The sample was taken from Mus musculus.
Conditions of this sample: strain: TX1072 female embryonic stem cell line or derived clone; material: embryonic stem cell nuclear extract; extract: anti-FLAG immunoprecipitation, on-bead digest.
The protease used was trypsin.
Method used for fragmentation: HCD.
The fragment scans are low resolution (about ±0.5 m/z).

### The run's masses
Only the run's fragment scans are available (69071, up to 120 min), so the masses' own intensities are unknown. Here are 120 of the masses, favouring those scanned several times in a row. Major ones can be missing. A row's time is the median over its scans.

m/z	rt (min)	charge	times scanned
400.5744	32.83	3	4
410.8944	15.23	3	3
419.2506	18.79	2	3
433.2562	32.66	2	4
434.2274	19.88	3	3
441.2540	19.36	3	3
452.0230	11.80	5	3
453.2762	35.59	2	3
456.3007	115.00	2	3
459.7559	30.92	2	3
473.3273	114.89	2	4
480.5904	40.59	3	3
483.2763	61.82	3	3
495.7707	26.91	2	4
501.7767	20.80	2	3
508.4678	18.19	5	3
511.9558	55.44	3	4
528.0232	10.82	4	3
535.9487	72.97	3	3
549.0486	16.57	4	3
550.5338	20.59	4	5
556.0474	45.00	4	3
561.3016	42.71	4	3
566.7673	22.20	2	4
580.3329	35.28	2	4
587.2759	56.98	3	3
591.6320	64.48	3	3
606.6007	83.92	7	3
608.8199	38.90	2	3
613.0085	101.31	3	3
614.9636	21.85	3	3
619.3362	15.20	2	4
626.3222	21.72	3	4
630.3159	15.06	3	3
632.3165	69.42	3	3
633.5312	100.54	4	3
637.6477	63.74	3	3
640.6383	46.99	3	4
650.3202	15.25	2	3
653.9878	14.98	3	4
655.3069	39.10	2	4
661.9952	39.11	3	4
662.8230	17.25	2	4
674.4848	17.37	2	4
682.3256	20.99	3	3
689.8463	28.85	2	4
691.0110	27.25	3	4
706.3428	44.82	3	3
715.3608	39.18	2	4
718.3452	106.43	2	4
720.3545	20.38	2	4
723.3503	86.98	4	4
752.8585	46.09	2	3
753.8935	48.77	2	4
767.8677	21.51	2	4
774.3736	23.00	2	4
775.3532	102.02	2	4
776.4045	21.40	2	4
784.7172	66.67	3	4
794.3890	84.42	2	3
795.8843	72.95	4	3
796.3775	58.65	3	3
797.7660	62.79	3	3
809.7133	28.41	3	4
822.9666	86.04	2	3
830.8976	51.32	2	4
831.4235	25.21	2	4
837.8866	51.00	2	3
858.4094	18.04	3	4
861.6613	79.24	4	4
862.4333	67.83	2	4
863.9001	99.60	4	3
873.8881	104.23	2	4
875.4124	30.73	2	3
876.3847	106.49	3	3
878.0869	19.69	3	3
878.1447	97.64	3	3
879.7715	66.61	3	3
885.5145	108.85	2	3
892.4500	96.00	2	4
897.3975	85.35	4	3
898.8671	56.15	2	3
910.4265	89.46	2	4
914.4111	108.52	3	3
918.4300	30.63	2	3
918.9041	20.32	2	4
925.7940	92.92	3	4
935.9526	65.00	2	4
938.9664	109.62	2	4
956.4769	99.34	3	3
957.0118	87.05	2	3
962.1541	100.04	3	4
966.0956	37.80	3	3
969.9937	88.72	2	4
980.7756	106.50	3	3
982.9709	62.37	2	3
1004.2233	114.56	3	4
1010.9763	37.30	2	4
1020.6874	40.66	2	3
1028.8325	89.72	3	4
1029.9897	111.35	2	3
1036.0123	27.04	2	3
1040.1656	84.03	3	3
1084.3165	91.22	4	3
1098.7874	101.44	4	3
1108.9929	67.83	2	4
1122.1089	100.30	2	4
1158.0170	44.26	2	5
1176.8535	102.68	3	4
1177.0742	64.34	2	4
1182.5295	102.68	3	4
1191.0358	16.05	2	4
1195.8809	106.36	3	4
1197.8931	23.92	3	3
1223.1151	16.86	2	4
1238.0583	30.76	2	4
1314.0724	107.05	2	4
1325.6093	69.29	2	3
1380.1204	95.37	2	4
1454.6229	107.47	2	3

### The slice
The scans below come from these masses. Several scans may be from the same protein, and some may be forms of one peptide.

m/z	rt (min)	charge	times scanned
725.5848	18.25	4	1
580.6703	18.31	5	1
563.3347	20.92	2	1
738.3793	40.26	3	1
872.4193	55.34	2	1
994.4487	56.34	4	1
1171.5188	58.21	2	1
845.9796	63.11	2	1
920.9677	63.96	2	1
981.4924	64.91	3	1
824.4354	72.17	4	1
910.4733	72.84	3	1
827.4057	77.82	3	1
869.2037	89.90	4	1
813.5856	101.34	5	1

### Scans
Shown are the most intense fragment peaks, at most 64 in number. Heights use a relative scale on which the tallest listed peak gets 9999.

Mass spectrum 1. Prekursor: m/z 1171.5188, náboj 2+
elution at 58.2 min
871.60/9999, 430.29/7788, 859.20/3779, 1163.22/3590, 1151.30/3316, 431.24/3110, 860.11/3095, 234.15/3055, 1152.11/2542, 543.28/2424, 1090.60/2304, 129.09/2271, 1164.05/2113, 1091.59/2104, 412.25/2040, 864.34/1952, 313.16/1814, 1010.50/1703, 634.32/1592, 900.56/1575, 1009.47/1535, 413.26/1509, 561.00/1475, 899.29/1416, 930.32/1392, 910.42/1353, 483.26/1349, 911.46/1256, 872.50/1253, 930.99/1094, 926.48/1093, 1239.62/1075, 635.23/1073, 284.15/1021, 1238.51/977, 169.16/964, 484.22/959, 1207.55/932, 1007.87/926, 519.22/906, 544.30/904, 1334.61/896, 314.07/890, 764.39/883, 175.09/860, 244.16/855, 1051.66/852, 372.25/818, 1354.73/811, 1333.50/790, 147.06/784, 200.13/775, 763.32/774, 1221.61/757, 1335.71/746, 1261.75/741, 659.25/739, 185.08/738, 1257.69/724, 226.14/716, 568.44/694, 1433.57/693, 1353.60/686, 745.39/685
Match: KGGEFDEFVNDDTDDDLPVSK
Reliability: 99%
Fragment ions: 129.09 = y1-H2O, 147.06 = y1, 169.16 = b2-NH3, 226.14 = b3-NH3, 234.15 = y2, 372.25 = b4, 412.25 = y4-H2O, 430.29 = y4, 431.24 = y4 13C, 519.22 = b5, 543.28 = y5, 544.30 = y5 13C, 634.32 = b6, 745.39 = b7-H2O, 763.32 = b7, 900.56 = b16(2+), 910.42 = b8, 1009.47 = b9, 1221.61 = b11-NH3, 1238.51 = b11, 1333.50 = y12, 1353.60 = b12

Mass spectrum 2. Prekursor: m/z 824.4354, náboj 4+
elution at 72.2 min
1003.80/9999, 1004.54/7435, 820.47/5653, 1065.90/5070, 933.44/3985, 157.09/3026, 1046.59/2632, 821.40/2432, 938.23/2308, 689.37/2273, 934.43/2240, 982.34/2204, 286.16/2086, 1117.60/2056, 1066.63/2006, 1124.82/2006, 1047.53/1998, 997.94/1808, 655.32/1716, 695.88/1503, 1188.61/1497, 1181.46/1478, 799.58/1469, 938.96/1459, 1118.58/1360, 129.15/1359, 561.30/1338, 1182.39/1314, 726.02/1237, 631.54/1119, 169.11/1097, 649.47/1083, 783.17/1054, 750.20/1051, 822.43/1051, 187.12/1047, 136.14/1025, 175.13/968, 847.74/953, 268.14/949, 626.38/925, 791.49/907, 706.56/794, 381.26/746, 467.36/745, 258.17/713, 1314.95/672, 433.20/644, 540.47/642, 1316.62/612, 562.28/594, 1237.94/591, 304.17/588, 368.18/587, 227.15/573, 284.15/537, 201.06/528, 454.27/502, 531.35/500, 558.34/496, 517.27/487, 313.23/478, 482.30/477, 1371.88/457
Match: VGEPVALSEEERLKLAQQQAALLMQQEER isolated at M+1
Reliability: 85%
Alternative assignments: another sequence or form (confidence 15%)
Fragment ions: 129.15 = a2, 157.09 = b2, 175.13 = y1, 258.17 = a3, 268.14 = b3-H2O, 286.16 = b3, 304.17 = y2, 433.20 = y3, 454.27 = a5, 467.36 = y7(2+), 482.30 = b5, 561.30 = y4, 562.28 = y4 13C, 689.37 = y5, 750.20 = b21(3+), 820.47 = y6, 821.40 = y6 13C, 933.44 = y7, 934.43 = y7 13C, 938.23 = y24(3+), 1003.80 = y26(3+), 1046.59 = y8, 1047.53 = y8 13C, 1065.90 = y28(3+), 1117.60 = y9, 1118.58 = y9 13C, 1124.82 = b21(2+), 1181.46 = b22(2+), 1188.61 = y10, 1237.94 = b23(2+), 1314.95 = y22(2+), 1316.62 = y11

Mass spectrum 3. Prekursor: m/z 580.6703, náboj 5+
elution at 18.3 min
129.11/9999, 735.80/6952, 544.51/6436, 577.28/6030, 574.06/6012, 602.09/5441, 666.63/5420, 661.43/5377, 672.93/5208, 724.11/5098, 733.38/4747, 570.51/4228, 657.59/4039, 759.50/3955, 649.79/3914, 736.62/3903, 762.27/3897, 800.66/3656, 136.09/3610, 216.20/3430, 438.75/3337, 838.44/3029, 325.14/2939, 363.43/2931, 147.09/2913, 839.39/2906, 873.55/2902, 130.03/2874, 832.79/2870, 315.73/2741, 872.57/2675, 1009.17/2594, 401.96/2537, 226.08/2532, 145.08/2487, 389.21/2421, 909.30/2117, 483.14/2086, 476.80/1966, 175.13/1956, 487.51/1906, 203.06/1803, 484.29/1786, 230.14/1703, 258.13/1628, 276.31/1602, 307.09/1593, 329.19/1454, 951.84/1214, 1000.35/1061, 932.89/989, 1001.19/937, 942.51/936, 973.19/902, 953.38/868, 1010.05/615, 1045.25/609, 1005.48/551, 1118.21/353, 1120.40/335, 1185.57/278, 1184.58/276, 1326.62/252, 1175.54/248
Match: QNGSNDSDRYSDNDEDSKIELKLEK
Reliability: 99%
Fragment ions: 129.11 = y1-H2O, 136.09 = imm(Y), 147.09 = y1, 226.08 = b2-NH3, 258.13 = y2-H2O, 276.31 = y2, 315.73 = y5(2+), 389.21 = y3, 483.14 = b5-H2O or y12(3+), 544.51 = y9(2+), 577.28 = precursor-H2O(5+), 602.09 = y10(2+), 661.43 = b12-H2O(2+), 666.63 = y11(2+), 724.11 = y12(2+), 733.38 = y18(3+), 759.50 = y6, 762.27 = y19(3+), 800.66 = y20(3+), 838.44 = y14(2+), 872.57 = y7, 1005.48 = b18-H2O(2+), 1120.40 = b10-NH3, 1184.58 = y10-H2O, 1185.57 = y10-NH3

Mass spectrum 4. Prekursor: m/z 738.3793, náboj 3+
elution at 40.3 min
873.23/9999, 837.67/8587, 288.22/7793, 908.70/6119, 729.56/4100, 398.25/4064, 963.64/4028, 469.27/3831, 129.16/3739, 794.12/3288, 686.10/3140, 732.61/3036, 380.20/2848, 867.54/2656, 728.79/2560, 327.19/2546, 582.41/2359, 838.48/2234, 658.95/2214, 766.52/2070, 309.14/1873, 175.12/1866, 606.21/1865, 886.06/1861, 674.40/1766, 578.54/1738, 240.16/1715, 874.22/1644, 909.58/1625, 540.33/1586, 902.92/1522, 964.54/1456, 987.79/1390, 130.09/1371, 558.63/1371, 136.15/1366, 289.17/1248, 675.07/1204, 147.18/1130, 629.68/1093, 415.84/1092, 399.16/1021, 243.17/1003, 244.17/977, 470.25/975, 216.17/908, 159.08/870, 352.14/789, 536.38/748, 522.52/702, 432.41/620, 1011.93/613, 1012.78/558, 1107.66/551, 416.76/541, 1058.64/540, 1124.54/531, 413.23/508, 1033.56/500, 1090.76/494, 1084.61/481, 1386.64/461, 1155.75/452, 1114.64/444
Match: [Gln->pyro-Glu]-QQSAAASTDSKPIDASRLDLR
Reliability: 99%
Fragment ions: 175.12 = y1, 240.16 = b2, 288.22 = y2, 309.14 = b3-H2O, 327.19 = b3, 380.20 = b4-H2O or y6(2+), 398.25 = b4, 399.16 = b4 13C, 415.84 = y7(2+), 469.27 = b5, 470.25 = b5 13C, 540.33 = b6, 578.54 = y10(2+) or b12(2+), 582.41 = y16(3+), 606.21 = y17(3+), 629.68 = y18(3+), 658.95 = y19(3+), 686.10 = y12(2+), 732.61 = precursor-H2O(3+), 794.12 = y14(2+), 837.67 = y15(2+), 873.23 = y16(2+), 908.70 = y17(2+), 963.64 = b19(2+), 987.79 = y19(2+), 1155.75 = y10

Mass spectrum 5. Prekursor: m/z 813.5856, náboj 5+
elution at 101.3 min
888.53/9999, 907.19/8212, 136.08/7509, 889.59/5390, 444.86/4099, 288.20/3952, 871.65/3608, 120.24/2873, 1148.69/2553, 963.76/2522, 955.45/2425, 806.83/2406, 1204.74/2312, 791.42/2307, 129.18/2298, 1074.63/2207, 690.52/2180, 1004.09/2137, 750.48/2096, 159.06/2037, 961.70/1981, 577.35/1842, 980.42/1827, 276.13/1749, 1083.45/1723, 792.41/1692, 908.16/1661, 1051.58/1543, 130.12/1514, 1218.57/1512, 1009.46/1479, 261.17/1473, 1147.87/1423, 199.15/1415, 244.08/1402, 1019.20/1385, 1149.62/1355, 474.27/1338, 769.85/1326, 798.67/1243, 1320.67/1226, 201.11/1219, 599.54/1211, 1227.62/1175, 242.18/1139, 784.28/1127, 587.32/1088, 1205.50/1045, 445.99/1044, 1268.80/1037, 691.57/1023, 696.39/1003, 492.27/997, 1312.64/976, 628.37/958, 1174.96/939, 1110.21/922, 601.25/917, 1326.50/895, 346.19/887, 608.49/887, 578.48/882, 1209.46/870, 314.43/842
Match: ESFQIFLDELHEHGQLHSMSSWMELYPTISSDIR isolated at M+1
Reliability: 80%
Alternative assignments: ESFQIFLDELHEHGQ[Deamidated]LHSMSSWMELYPTISSDIR (confidence 5%); another sequence or form (confidence 15%)
Deamidation and a 13C precursor both add about 1 Da.
Fragment ions (top candidate): 120.24 = imm(F), 136.08 = imm(Y), 159.06 = imm(W), 199.15 = b2-H2O, 288.20 = y2, 346.19 = b3-H2O, 444.86 = y8(2+), 474.27 = b4-H2O, 492.27 = b4, 577.35 = y5, 578.48 = y5 13C, 587.32 = b5-H2O, 690.52 = y6, 691.57 = y6 13C, 791.42 = y7, 888.53 = y8, 889.59 = y8 13C, 980.42 = b8, 1051.58 = y9, 1074.63 = b18(2+)

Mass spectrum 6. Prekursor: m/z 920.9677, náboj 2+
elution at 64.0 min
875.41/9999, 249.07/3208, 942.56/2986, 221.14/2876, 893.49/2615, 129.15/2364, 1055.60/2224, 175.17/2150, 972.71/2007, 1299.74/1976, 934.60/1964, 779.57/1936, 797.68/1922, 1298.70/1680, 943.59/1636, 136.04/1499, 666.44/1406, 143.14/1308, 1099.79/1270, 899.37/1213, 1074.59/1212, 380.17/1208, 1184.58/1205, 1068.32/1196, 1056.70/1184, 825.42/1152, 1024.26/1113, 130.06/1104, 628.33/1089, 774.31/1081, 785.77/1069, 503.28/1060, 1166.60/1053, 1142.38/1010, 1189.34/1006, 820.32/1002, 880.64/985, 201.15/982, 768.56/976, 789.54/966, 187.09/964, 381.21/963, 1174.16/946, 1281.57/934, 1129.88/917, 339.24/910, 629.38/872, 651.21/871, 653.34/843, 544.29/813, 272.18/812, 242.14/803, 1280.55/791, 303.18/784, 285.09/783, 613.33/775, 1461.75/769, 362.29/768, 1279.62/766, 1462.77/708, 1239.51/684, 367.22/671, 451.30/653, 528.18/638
Match: TFMYNELYIYSIRK
Reliability: 99%
Fragment ions: 129.15 = y1-H2O, 136.04 = imm(Y), 221.14 = a2, 249.07 = b2, 285.09 = y2-H2O, 303.18 = y2, 362.29 = b3-H2O, 380.17 = b3, 503.28 = y4, 528.18 = y8(2+), 666.44 = y5, 779.57 = y6, 899.37 = b7, 942.56 = y7, 943.59 = y7 13C, 1055.60 = y8, 1056.70 = y8 13C, 1166.60 = y9-H2O, 1184.58 = y9, 1280.55 = y10-H2O, 1298.70 = y10, 1461.75 = y11, 1462.77 = y11 13C

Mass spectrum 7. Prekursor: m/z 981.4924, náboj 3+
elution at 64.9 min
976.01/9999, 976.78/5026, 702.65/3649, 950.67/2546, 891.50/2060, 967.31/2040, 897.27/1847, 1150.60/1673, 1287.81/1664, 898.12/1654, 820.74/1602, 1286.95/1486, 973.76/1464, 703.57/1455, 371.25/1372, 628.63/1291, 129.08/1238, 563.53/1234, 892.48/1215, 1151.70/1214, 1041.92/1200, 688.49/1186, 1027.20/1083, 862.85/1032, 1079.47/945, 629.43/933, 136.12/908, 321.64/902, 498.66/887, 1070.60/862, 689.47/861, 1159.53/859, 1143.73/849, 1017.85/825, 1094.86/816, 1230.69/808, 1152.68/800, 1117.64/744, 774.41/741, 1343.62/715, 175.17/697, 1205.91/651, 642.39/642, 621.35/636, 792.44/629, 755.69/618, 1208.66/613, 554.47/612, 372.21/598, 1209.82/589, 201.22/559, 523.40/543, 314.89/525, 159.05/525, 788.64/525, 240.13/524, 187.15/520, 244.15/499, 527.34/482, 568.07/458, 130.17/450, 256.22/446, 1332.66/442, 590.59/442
Match: RVDRDILKEMFPYEASTPTGISASCR
Reliability: 99%
Fragment ions: 129.08 = a1 or b2(2+), 136.12 = imm(Y), 175.17 = y1, 256.22 = b2, 321.64 = b5(2+), 371.25 = b3, 523.40 = y5, 527.34 = b4, 563.53 = b9(2+), 642.39 = b5, 702.65 = b11(2+), 755.69 = b6, 891.50 = y9, 892.48 = y9 13C, 897.27 = b14(2+), 967.31 = b16-H2O(2+), 1079.47 = y11, 1094.86 = y20(2+), 1150.60 = y12, 1151.70 = y12 13C, 1208.66 = y22(2+), 1286.95 = y23(2+)

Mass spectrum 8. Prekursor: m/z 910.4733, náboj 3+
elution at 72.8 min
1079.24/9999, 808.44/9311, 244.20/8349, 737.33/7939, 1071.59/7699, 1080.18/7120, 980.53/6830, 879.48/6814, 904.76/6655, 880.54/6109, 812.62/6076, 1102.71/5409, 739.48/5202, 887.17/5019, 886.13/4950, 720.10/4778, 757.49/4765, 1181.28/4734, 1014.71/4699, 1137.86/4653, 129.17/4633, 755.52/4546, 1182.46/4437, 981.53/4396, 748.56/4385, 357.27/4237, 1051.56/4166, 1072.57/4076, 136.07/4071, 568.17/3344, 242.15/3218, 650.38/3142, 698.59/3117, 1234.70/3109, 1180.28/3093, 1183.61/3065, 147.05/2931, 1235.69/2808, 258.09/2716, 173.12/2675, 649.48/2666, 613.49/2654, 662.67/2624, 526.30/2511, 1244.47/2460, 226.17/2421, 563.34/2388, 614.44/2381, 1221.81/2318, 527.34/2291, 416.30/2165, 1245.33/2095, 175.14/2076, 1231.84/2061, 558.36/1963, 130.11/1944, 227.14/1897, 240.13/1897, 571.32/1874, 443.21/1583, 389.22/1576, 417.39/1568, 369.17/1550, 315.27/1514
Match: IQFHNVKPECLDAYNSLTEAVLPK
Reliability: 99%
Fragment ions: 129.17 = y1-H2O, 136.07 = imm(Y), 147.05 = y1, 226.17 = y2-H2O, 242.15 = b2, 244.20 = y2, 357.27 = y3, 389.22 = b3, 526.30 = b4, 739.48 = b6, 748.56 = b13(2+), 757.49 = y7, 887.17 = b15(2+), 904.76 = precursor-H2O(3+), 1071.59 = y10, 1072.57 = y10 13C, 1102.71 = y20(2+), 1137.86 = b20(2+), 1234.70 = y11, 1235.69 = y11 13C, 1244.47 = y22(2+)

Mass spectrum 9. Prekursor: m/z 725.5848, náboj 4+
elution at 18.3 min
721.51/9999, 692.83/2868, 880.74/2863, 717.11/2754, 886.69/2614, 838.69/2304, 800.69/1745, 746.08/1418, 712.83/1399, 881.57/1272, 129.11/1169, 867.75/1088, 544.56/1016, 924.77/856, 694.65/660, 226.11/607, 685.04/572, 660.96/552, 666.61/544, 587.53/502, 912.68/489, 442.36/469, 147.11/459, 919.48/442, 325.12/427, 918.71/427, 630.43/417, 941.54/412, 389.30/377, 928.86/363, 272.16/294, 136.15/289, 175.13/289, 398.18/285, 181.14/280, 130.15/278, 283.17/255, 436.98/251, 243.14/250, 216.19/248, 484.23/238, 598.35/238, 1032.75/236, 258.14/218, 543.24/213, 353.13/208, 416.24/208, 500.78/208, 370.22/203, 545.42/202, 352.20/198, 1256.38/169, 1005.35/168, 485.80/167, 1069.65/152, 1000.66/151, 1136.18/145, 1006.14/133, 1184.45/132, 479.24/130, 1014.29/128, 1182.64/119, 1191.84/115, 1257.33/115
The same neutral mass as scan 3, in a different charge state and at about the same time. Shared peaks include that scan's y1, y3, y9(2+), y11(2+) and y20(3+).
Match: QNGSNDSDRYSDNDEDSKIELKLEK
Reliability: 99%
Fragment ions: 129.11 = y1-H2O, 136.15 = imm(Y), 147.11 = y1, 226.11 = b2-NH3, 243.14 = b2, 258.14 = y2-H2O, 272.16 = a3, 283.17 = b3-NH3, 370.22 = b4-NH3, 389.30 = y3, 436.98 = y7(2+), 484.23 = b5-NH3, 500.78 = y8(2+), 544.56 = y9(2+), 598.35 = b6-H2O, 630.43 = y5, 666.61 = y11(2+), 721.51 = precursor-H2O(4+), 800.69 = y20(3+), 838.69 = y14(2+) or y21(3+), 867.75 = y22(3+), 880.74 = y23-H2O(3+) or y23-NH3(3+), 886.69 = y23(3+), 924.77 = y24(3+), 1000.66 = y8

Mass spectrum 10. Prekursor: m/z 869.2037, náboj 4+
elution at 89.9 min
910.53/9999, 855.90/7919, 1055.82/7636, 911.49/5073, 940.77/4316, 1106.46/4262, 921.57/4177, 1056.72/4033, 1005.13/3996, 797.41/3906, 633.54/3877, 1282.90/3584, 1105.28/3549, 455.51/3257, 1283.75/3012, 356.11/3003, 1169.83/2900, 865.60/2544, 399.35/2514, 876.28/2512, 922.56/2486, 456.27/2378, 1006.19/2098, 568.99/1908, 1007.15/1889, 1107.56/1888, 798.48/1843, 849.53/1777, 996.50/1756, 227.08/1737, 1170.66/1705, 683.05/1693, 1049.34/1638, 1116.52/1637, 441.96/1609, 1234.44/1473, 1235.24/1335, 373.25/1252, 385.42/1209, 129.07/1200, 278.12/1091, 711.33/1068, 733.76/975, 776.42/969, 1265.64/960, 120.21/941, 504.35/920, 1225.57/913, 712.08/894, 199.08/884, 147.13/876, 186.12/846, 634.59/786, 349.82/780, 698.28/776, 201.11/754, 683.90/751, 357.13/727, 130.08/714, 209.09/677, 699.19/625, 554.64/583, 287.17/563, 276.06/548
Match: AHFRGEVLPEEVTEESLEESVGKPLYLIFR
Reliability: 99%
Fragment ions: 120.21 = imm(F), 209.09 = b2, 349.82 = b6(2+), 356.11 = b3, 357.13 = b3 13C, 399.35 = b7(2+), 504.35 = b9(2+), 568.99 = b10(2+), 633.54 = b11(2+), 683.05 = b12(2+), 698.28 = b6, 711.33 = y5, 733.76 = b13(2+), 797.41 = b7, 798.48 = b7 13C, 876.28 = y15(2+), 910.53 = b8, 911.49 = b8 13C, 921.57 = y7, 922.56 = y7 13C, 940.77 = y16(2+), 1005.13 = y17(2+), 1055.82 = y18(2+), 1105.28 = y19(2+), 1106.46 = y9, 1107.56 = y9 13C, 1169.83 = y20(2+), 1234.44 = y21(2+), 1265.64 = b11, 1282.90 = y22(2+)

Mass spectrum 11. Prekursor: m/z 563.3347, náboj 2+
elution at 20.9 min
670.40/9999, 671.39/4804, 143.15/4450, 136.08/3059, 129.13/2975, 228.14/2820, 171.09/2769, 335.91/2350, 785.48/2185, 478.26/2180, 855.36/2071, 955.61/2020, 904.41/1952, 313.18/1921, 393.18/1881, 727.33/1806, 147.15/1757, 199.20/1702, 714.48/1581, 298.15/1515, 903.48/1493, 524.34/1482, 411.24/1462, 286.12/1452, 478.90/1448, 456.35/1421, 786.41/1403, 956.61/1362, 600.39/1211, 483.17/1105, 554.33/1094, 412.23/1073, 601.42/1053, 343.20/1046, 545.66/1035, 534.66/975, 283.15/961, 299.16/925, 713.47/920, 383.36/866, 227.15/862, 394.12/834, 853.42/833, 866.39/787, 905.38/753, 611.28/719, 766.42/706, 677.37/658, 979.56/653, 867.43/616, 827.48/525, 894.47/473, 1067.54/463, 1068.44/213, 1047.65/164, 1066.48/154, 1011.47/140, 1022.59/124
Match: GLGLDPGKQIK
Reliability: 99%
Fragment ions: 129.13 = y1-H2O, 143.15 = a2, 147.15 = y1, 171.09 = b2, 228.14 = b3, 313.18 = a4, 335.91 = y6(2+), 393.18 = y7(2+), 456.35 = b5, 478.26 = y9(2+), 554.33 = precursor-H2O(2+), 670.40 = y6, 671.39 = y6 13C, 785.48 = y7, 786.41 = y7 13C, 866.39 = b9, 955.61 = y9, 956.61 = y9 13C, 979.56 = b10

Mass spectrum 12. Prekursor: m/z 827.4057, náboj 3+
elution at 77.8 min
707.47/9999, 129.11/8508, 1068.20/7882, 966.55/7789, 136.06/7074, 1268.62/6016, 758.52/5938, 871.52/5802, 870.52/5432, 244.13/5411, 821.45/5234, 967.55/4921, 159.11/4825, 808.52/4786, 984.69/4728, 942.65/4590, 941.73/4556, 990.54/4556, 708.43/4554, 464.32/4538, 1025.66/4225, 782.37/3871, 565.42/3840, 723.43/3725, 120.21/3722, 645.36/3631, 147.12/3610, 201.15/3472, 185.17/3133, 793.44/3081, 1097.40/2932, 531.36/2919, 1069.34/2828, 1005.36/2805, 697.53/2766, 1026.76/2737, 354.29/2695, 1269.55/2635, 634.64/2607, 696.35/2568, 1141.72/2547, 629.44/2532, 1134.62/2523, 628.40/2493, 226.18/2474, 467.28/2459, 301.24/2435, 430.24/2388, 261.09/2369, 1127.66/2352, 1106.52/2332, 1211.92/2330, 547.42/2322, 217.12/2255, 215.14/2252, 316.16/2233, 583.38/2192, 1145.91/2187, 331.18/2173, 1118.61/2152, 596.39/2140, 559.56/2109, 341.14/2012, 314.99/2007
Match: DDKAQEASMYEFVSATPPVAVPK
Reliability: 99%
Fragment ions: 120.21 = imm(F), 129.11 = y1-H2O, 136.06 = imm(Y), 147.12 = y1, 226.18 = y2-H2O, 244.13 = y2, 331.18 = a3, 341.14 = b3-H2O, 354.29 = y7(2+), 430.24 = b4, 634.64 = b11(2+), 707.47 = y7, 808.52 = y8, 821.45 = precursor-H2O(3+), 966.55 = y10, 967.55 = y10 13C, 984.69 = b18(2+), 1268.62 = b11, 1269.55 = b11 13C

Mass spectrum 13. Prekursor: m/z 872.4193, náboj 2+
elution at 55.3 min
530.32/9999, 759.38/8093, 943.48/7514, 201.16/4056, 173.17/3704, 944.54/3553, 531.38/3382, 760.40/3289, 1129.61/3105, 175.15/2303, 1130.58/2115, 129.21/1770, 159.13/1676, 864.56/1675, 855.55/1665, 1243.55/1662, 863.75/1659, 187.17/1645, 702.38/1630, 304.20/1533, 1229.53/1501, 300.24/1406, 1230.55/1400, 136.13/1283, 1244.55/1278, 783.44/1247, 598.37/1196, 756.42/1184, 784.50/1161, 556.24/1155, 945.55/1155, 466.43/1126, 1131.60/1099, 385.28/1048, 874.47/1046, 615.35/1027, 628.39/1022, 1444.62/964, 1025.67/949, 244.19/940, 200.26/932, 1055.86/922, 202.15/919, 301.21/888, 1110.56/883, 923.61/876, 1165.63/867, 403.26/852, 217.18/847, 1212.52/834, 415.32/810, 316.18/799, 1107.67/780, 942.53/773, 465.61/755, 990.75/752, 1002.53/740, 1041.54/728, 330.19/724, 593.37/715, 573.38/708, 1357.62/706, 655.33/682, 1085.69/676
Match: SIVSNNWALGGDPEER
Reliability: 99%
Fragment ions: 159.13 = imm(W), 173.17 = a2, 175.15 = y1, 201.16 = b2, 300.24 = b3, 304.20 = y2, 415.32 = y3-H2O, 530.32 = y4, 531.38 = y4 13C, 598.37 = b6-NH3, 615.35 = b6, 628.39 = y5-NH3, 702.38 = y6, 759.38 = y7, 760.40 = y7 13C, 783.44 = b7-H2O, 863.75 = precursor-H2O(2+), 943.48 = y9, 944.54 = y9 13C, 1129.61 = y10, 1130.58 = y10 13C, 1243.55 = y11, 1244.55 = y11 13C, 1357.62 = y12, 1444.62 = y13

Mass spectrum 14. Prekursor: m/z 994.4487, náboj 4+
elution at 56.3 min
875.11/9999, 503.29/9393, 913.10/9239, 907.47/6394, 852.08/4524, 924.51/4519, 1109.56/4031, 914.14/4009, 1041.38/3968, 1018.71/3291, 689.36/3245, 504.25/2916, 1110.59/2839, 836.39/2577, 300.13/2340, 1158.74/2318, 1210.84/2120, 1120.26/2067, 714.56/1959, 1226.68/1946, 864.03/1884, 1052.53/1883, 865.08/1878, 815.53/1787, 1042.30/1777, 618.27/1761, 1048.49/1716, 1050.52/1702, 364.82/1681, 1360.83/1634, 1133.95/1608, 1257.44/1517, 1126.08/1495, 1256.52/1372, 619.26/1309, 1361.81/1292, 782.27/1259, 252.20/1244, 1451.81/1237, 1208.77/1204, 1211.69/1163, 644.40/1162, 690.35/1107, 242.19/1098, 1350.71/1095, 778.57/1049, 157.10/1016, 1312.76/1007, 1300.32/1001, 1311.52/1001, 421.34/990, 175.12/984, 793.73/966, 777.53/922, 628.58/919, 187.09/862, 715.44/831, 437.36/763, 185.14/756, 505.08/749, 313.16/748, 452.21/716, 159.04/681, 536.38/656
Match: SPDPEMVPRGS[Phospho]PVRHSPPELSQEEFGESFADPGSSR
Reliability: 35%
Alternative assignments: SPDPEMVPRGSPVRHS[Phospho]PPELSQEEFGESFADPGSSR (confidence 20%); SPDPEMVPRGSPVRHSPPELS[Phospho]QEEFGESFADPGSSR (confidence 15%); another sequence or form (confidence 30%)
Same sequence; the site is what is uncertain.
Fragment ions (top candidate): 157.10 = a2 or y1-H2O, 175.12 = y1, 185.14 = b2, 252.20 = y5(2+), 300.13 = b3, 503.29 = y5, 504.25 = y5 13C, 618.27 = y6, 689.36 = y7, 690.35 = y7 13C, 778.57 = b21(3+), 793.73 = b14(2+), 836.39 = y8, 907.47 = b24(3+), 1048.49 = b10-H2O, 1052.53 = y10, 1109.56 = y11, 1110.59 = y11 13C, 1256.52 = y12

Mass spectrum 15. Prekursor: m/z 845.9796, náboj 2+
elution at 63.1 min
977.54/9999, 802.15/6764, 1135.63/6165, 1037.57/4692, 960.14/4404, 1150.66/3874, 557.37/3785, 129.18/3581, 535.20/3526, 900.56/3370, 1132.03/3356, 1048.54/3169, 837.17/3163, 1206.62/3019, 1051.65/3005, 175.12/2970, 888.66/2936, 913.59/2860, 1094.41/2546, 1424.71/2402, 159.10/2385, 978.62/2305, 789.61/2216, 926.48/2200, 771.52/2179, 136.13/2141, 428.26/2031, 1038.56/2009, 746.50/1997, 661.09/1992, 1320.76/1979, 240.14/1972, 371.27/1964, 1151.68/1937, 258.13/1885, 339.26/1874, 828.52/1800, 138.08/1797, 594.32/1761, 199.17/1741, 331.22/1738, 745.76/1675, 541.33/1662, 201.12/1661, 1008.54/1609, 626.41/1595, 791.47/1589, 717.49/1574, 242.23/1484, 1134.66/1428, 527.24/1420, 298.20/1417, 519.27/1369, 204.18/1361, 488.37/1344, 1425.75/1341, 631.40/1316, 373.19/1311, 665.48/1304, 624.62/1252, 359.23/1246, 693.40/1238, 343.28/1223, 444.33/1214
Match: LSGIGILHETLPEVGR
Reliability: 99%
Fragment ions: 175.12 = y1, 201.12 = b2, 240.14 = b3-H2O, 258.13 = b3, 331.22 = y3, 343.28 = a4, 371.27 = b4, 428.26 = b5, 519.27 = y9(2+), 541.33 = b6, 557.37 = y5, 626.41 = a7, 661.09 = y12(2+), 717.49 = y13(2+), 771.52 = y7, 789.61 = y15(2+), 791.47 = b8, 837.17 = precursor-H2O(2+), 900.56 = y8, 1037.57 = y9, 1038.56 = y9 13C, 1134.66 = b11, 1150.66 = y10, 1151.68 = y10 13C, 1320.76 = y12

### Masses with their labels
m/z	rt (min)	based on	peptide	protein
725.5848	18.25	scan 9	QNGSNDSDRYSDNDEDSKIELKLEK	Tmpo
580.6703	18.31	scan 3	QNGSNDSDRYSDNDEDSKIELKLEK	Tmpo
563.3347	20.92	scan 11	GLGLDPGKQIK	Msh2
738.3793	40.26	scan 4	[Gln->pyro-Glu]-QQSAAASTDSKPIDASRLDLR	Aimp1
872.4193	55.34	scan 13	SIVSNNWALGGDPEER	Sec16a
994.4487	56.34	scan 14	SPDPEMVPRGS[Phospho]PVRHSPPELSQEEFGESFADPGSSR (only a guess)	Sec16a, if the peptide is right
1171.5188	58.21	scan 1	KGGEFDEFVNDDTDDDLPVSK	Ctr9
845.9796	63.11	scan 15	LSGIGILHETLPEVGR	Haus6
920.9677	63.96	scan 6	TFMYNELYIYSIRK	Klhdc4
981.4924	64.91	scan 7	RVDRDILKEMFPYEASTPTGISASCR	Tmpo
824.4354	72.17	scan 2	VGEPVALSEEERLKLAQQQAALLMQQEER isolated at M+1	Sf3b2
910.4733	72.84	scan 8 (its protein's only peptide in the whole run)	IQFHNVKPECLDAYNSLTEAVLPK	Nipsnap1 (rests on one peptide)
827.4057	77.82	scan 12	DDKAQEASMYEFVSATPPVAVPK	Bard1
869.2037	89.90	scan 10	AHFRGEVLPEEVTEESLEESVGKPLYLIFR	Ints3
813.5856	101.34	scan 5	ESFQIFLDELHEHGQLHSMSSWMELYPTISSDIR isolated at M+1 (uncertain)	Prpf40a

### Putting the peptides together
- Scans 3, 7 and 9: 2 peptides of Lamina-associated polypeptide 2, isoforms beta/delta/epsilon/gamma (Tmpo, Q61029). These scans cover residues 173-197 and 338-363 of its 452 residues.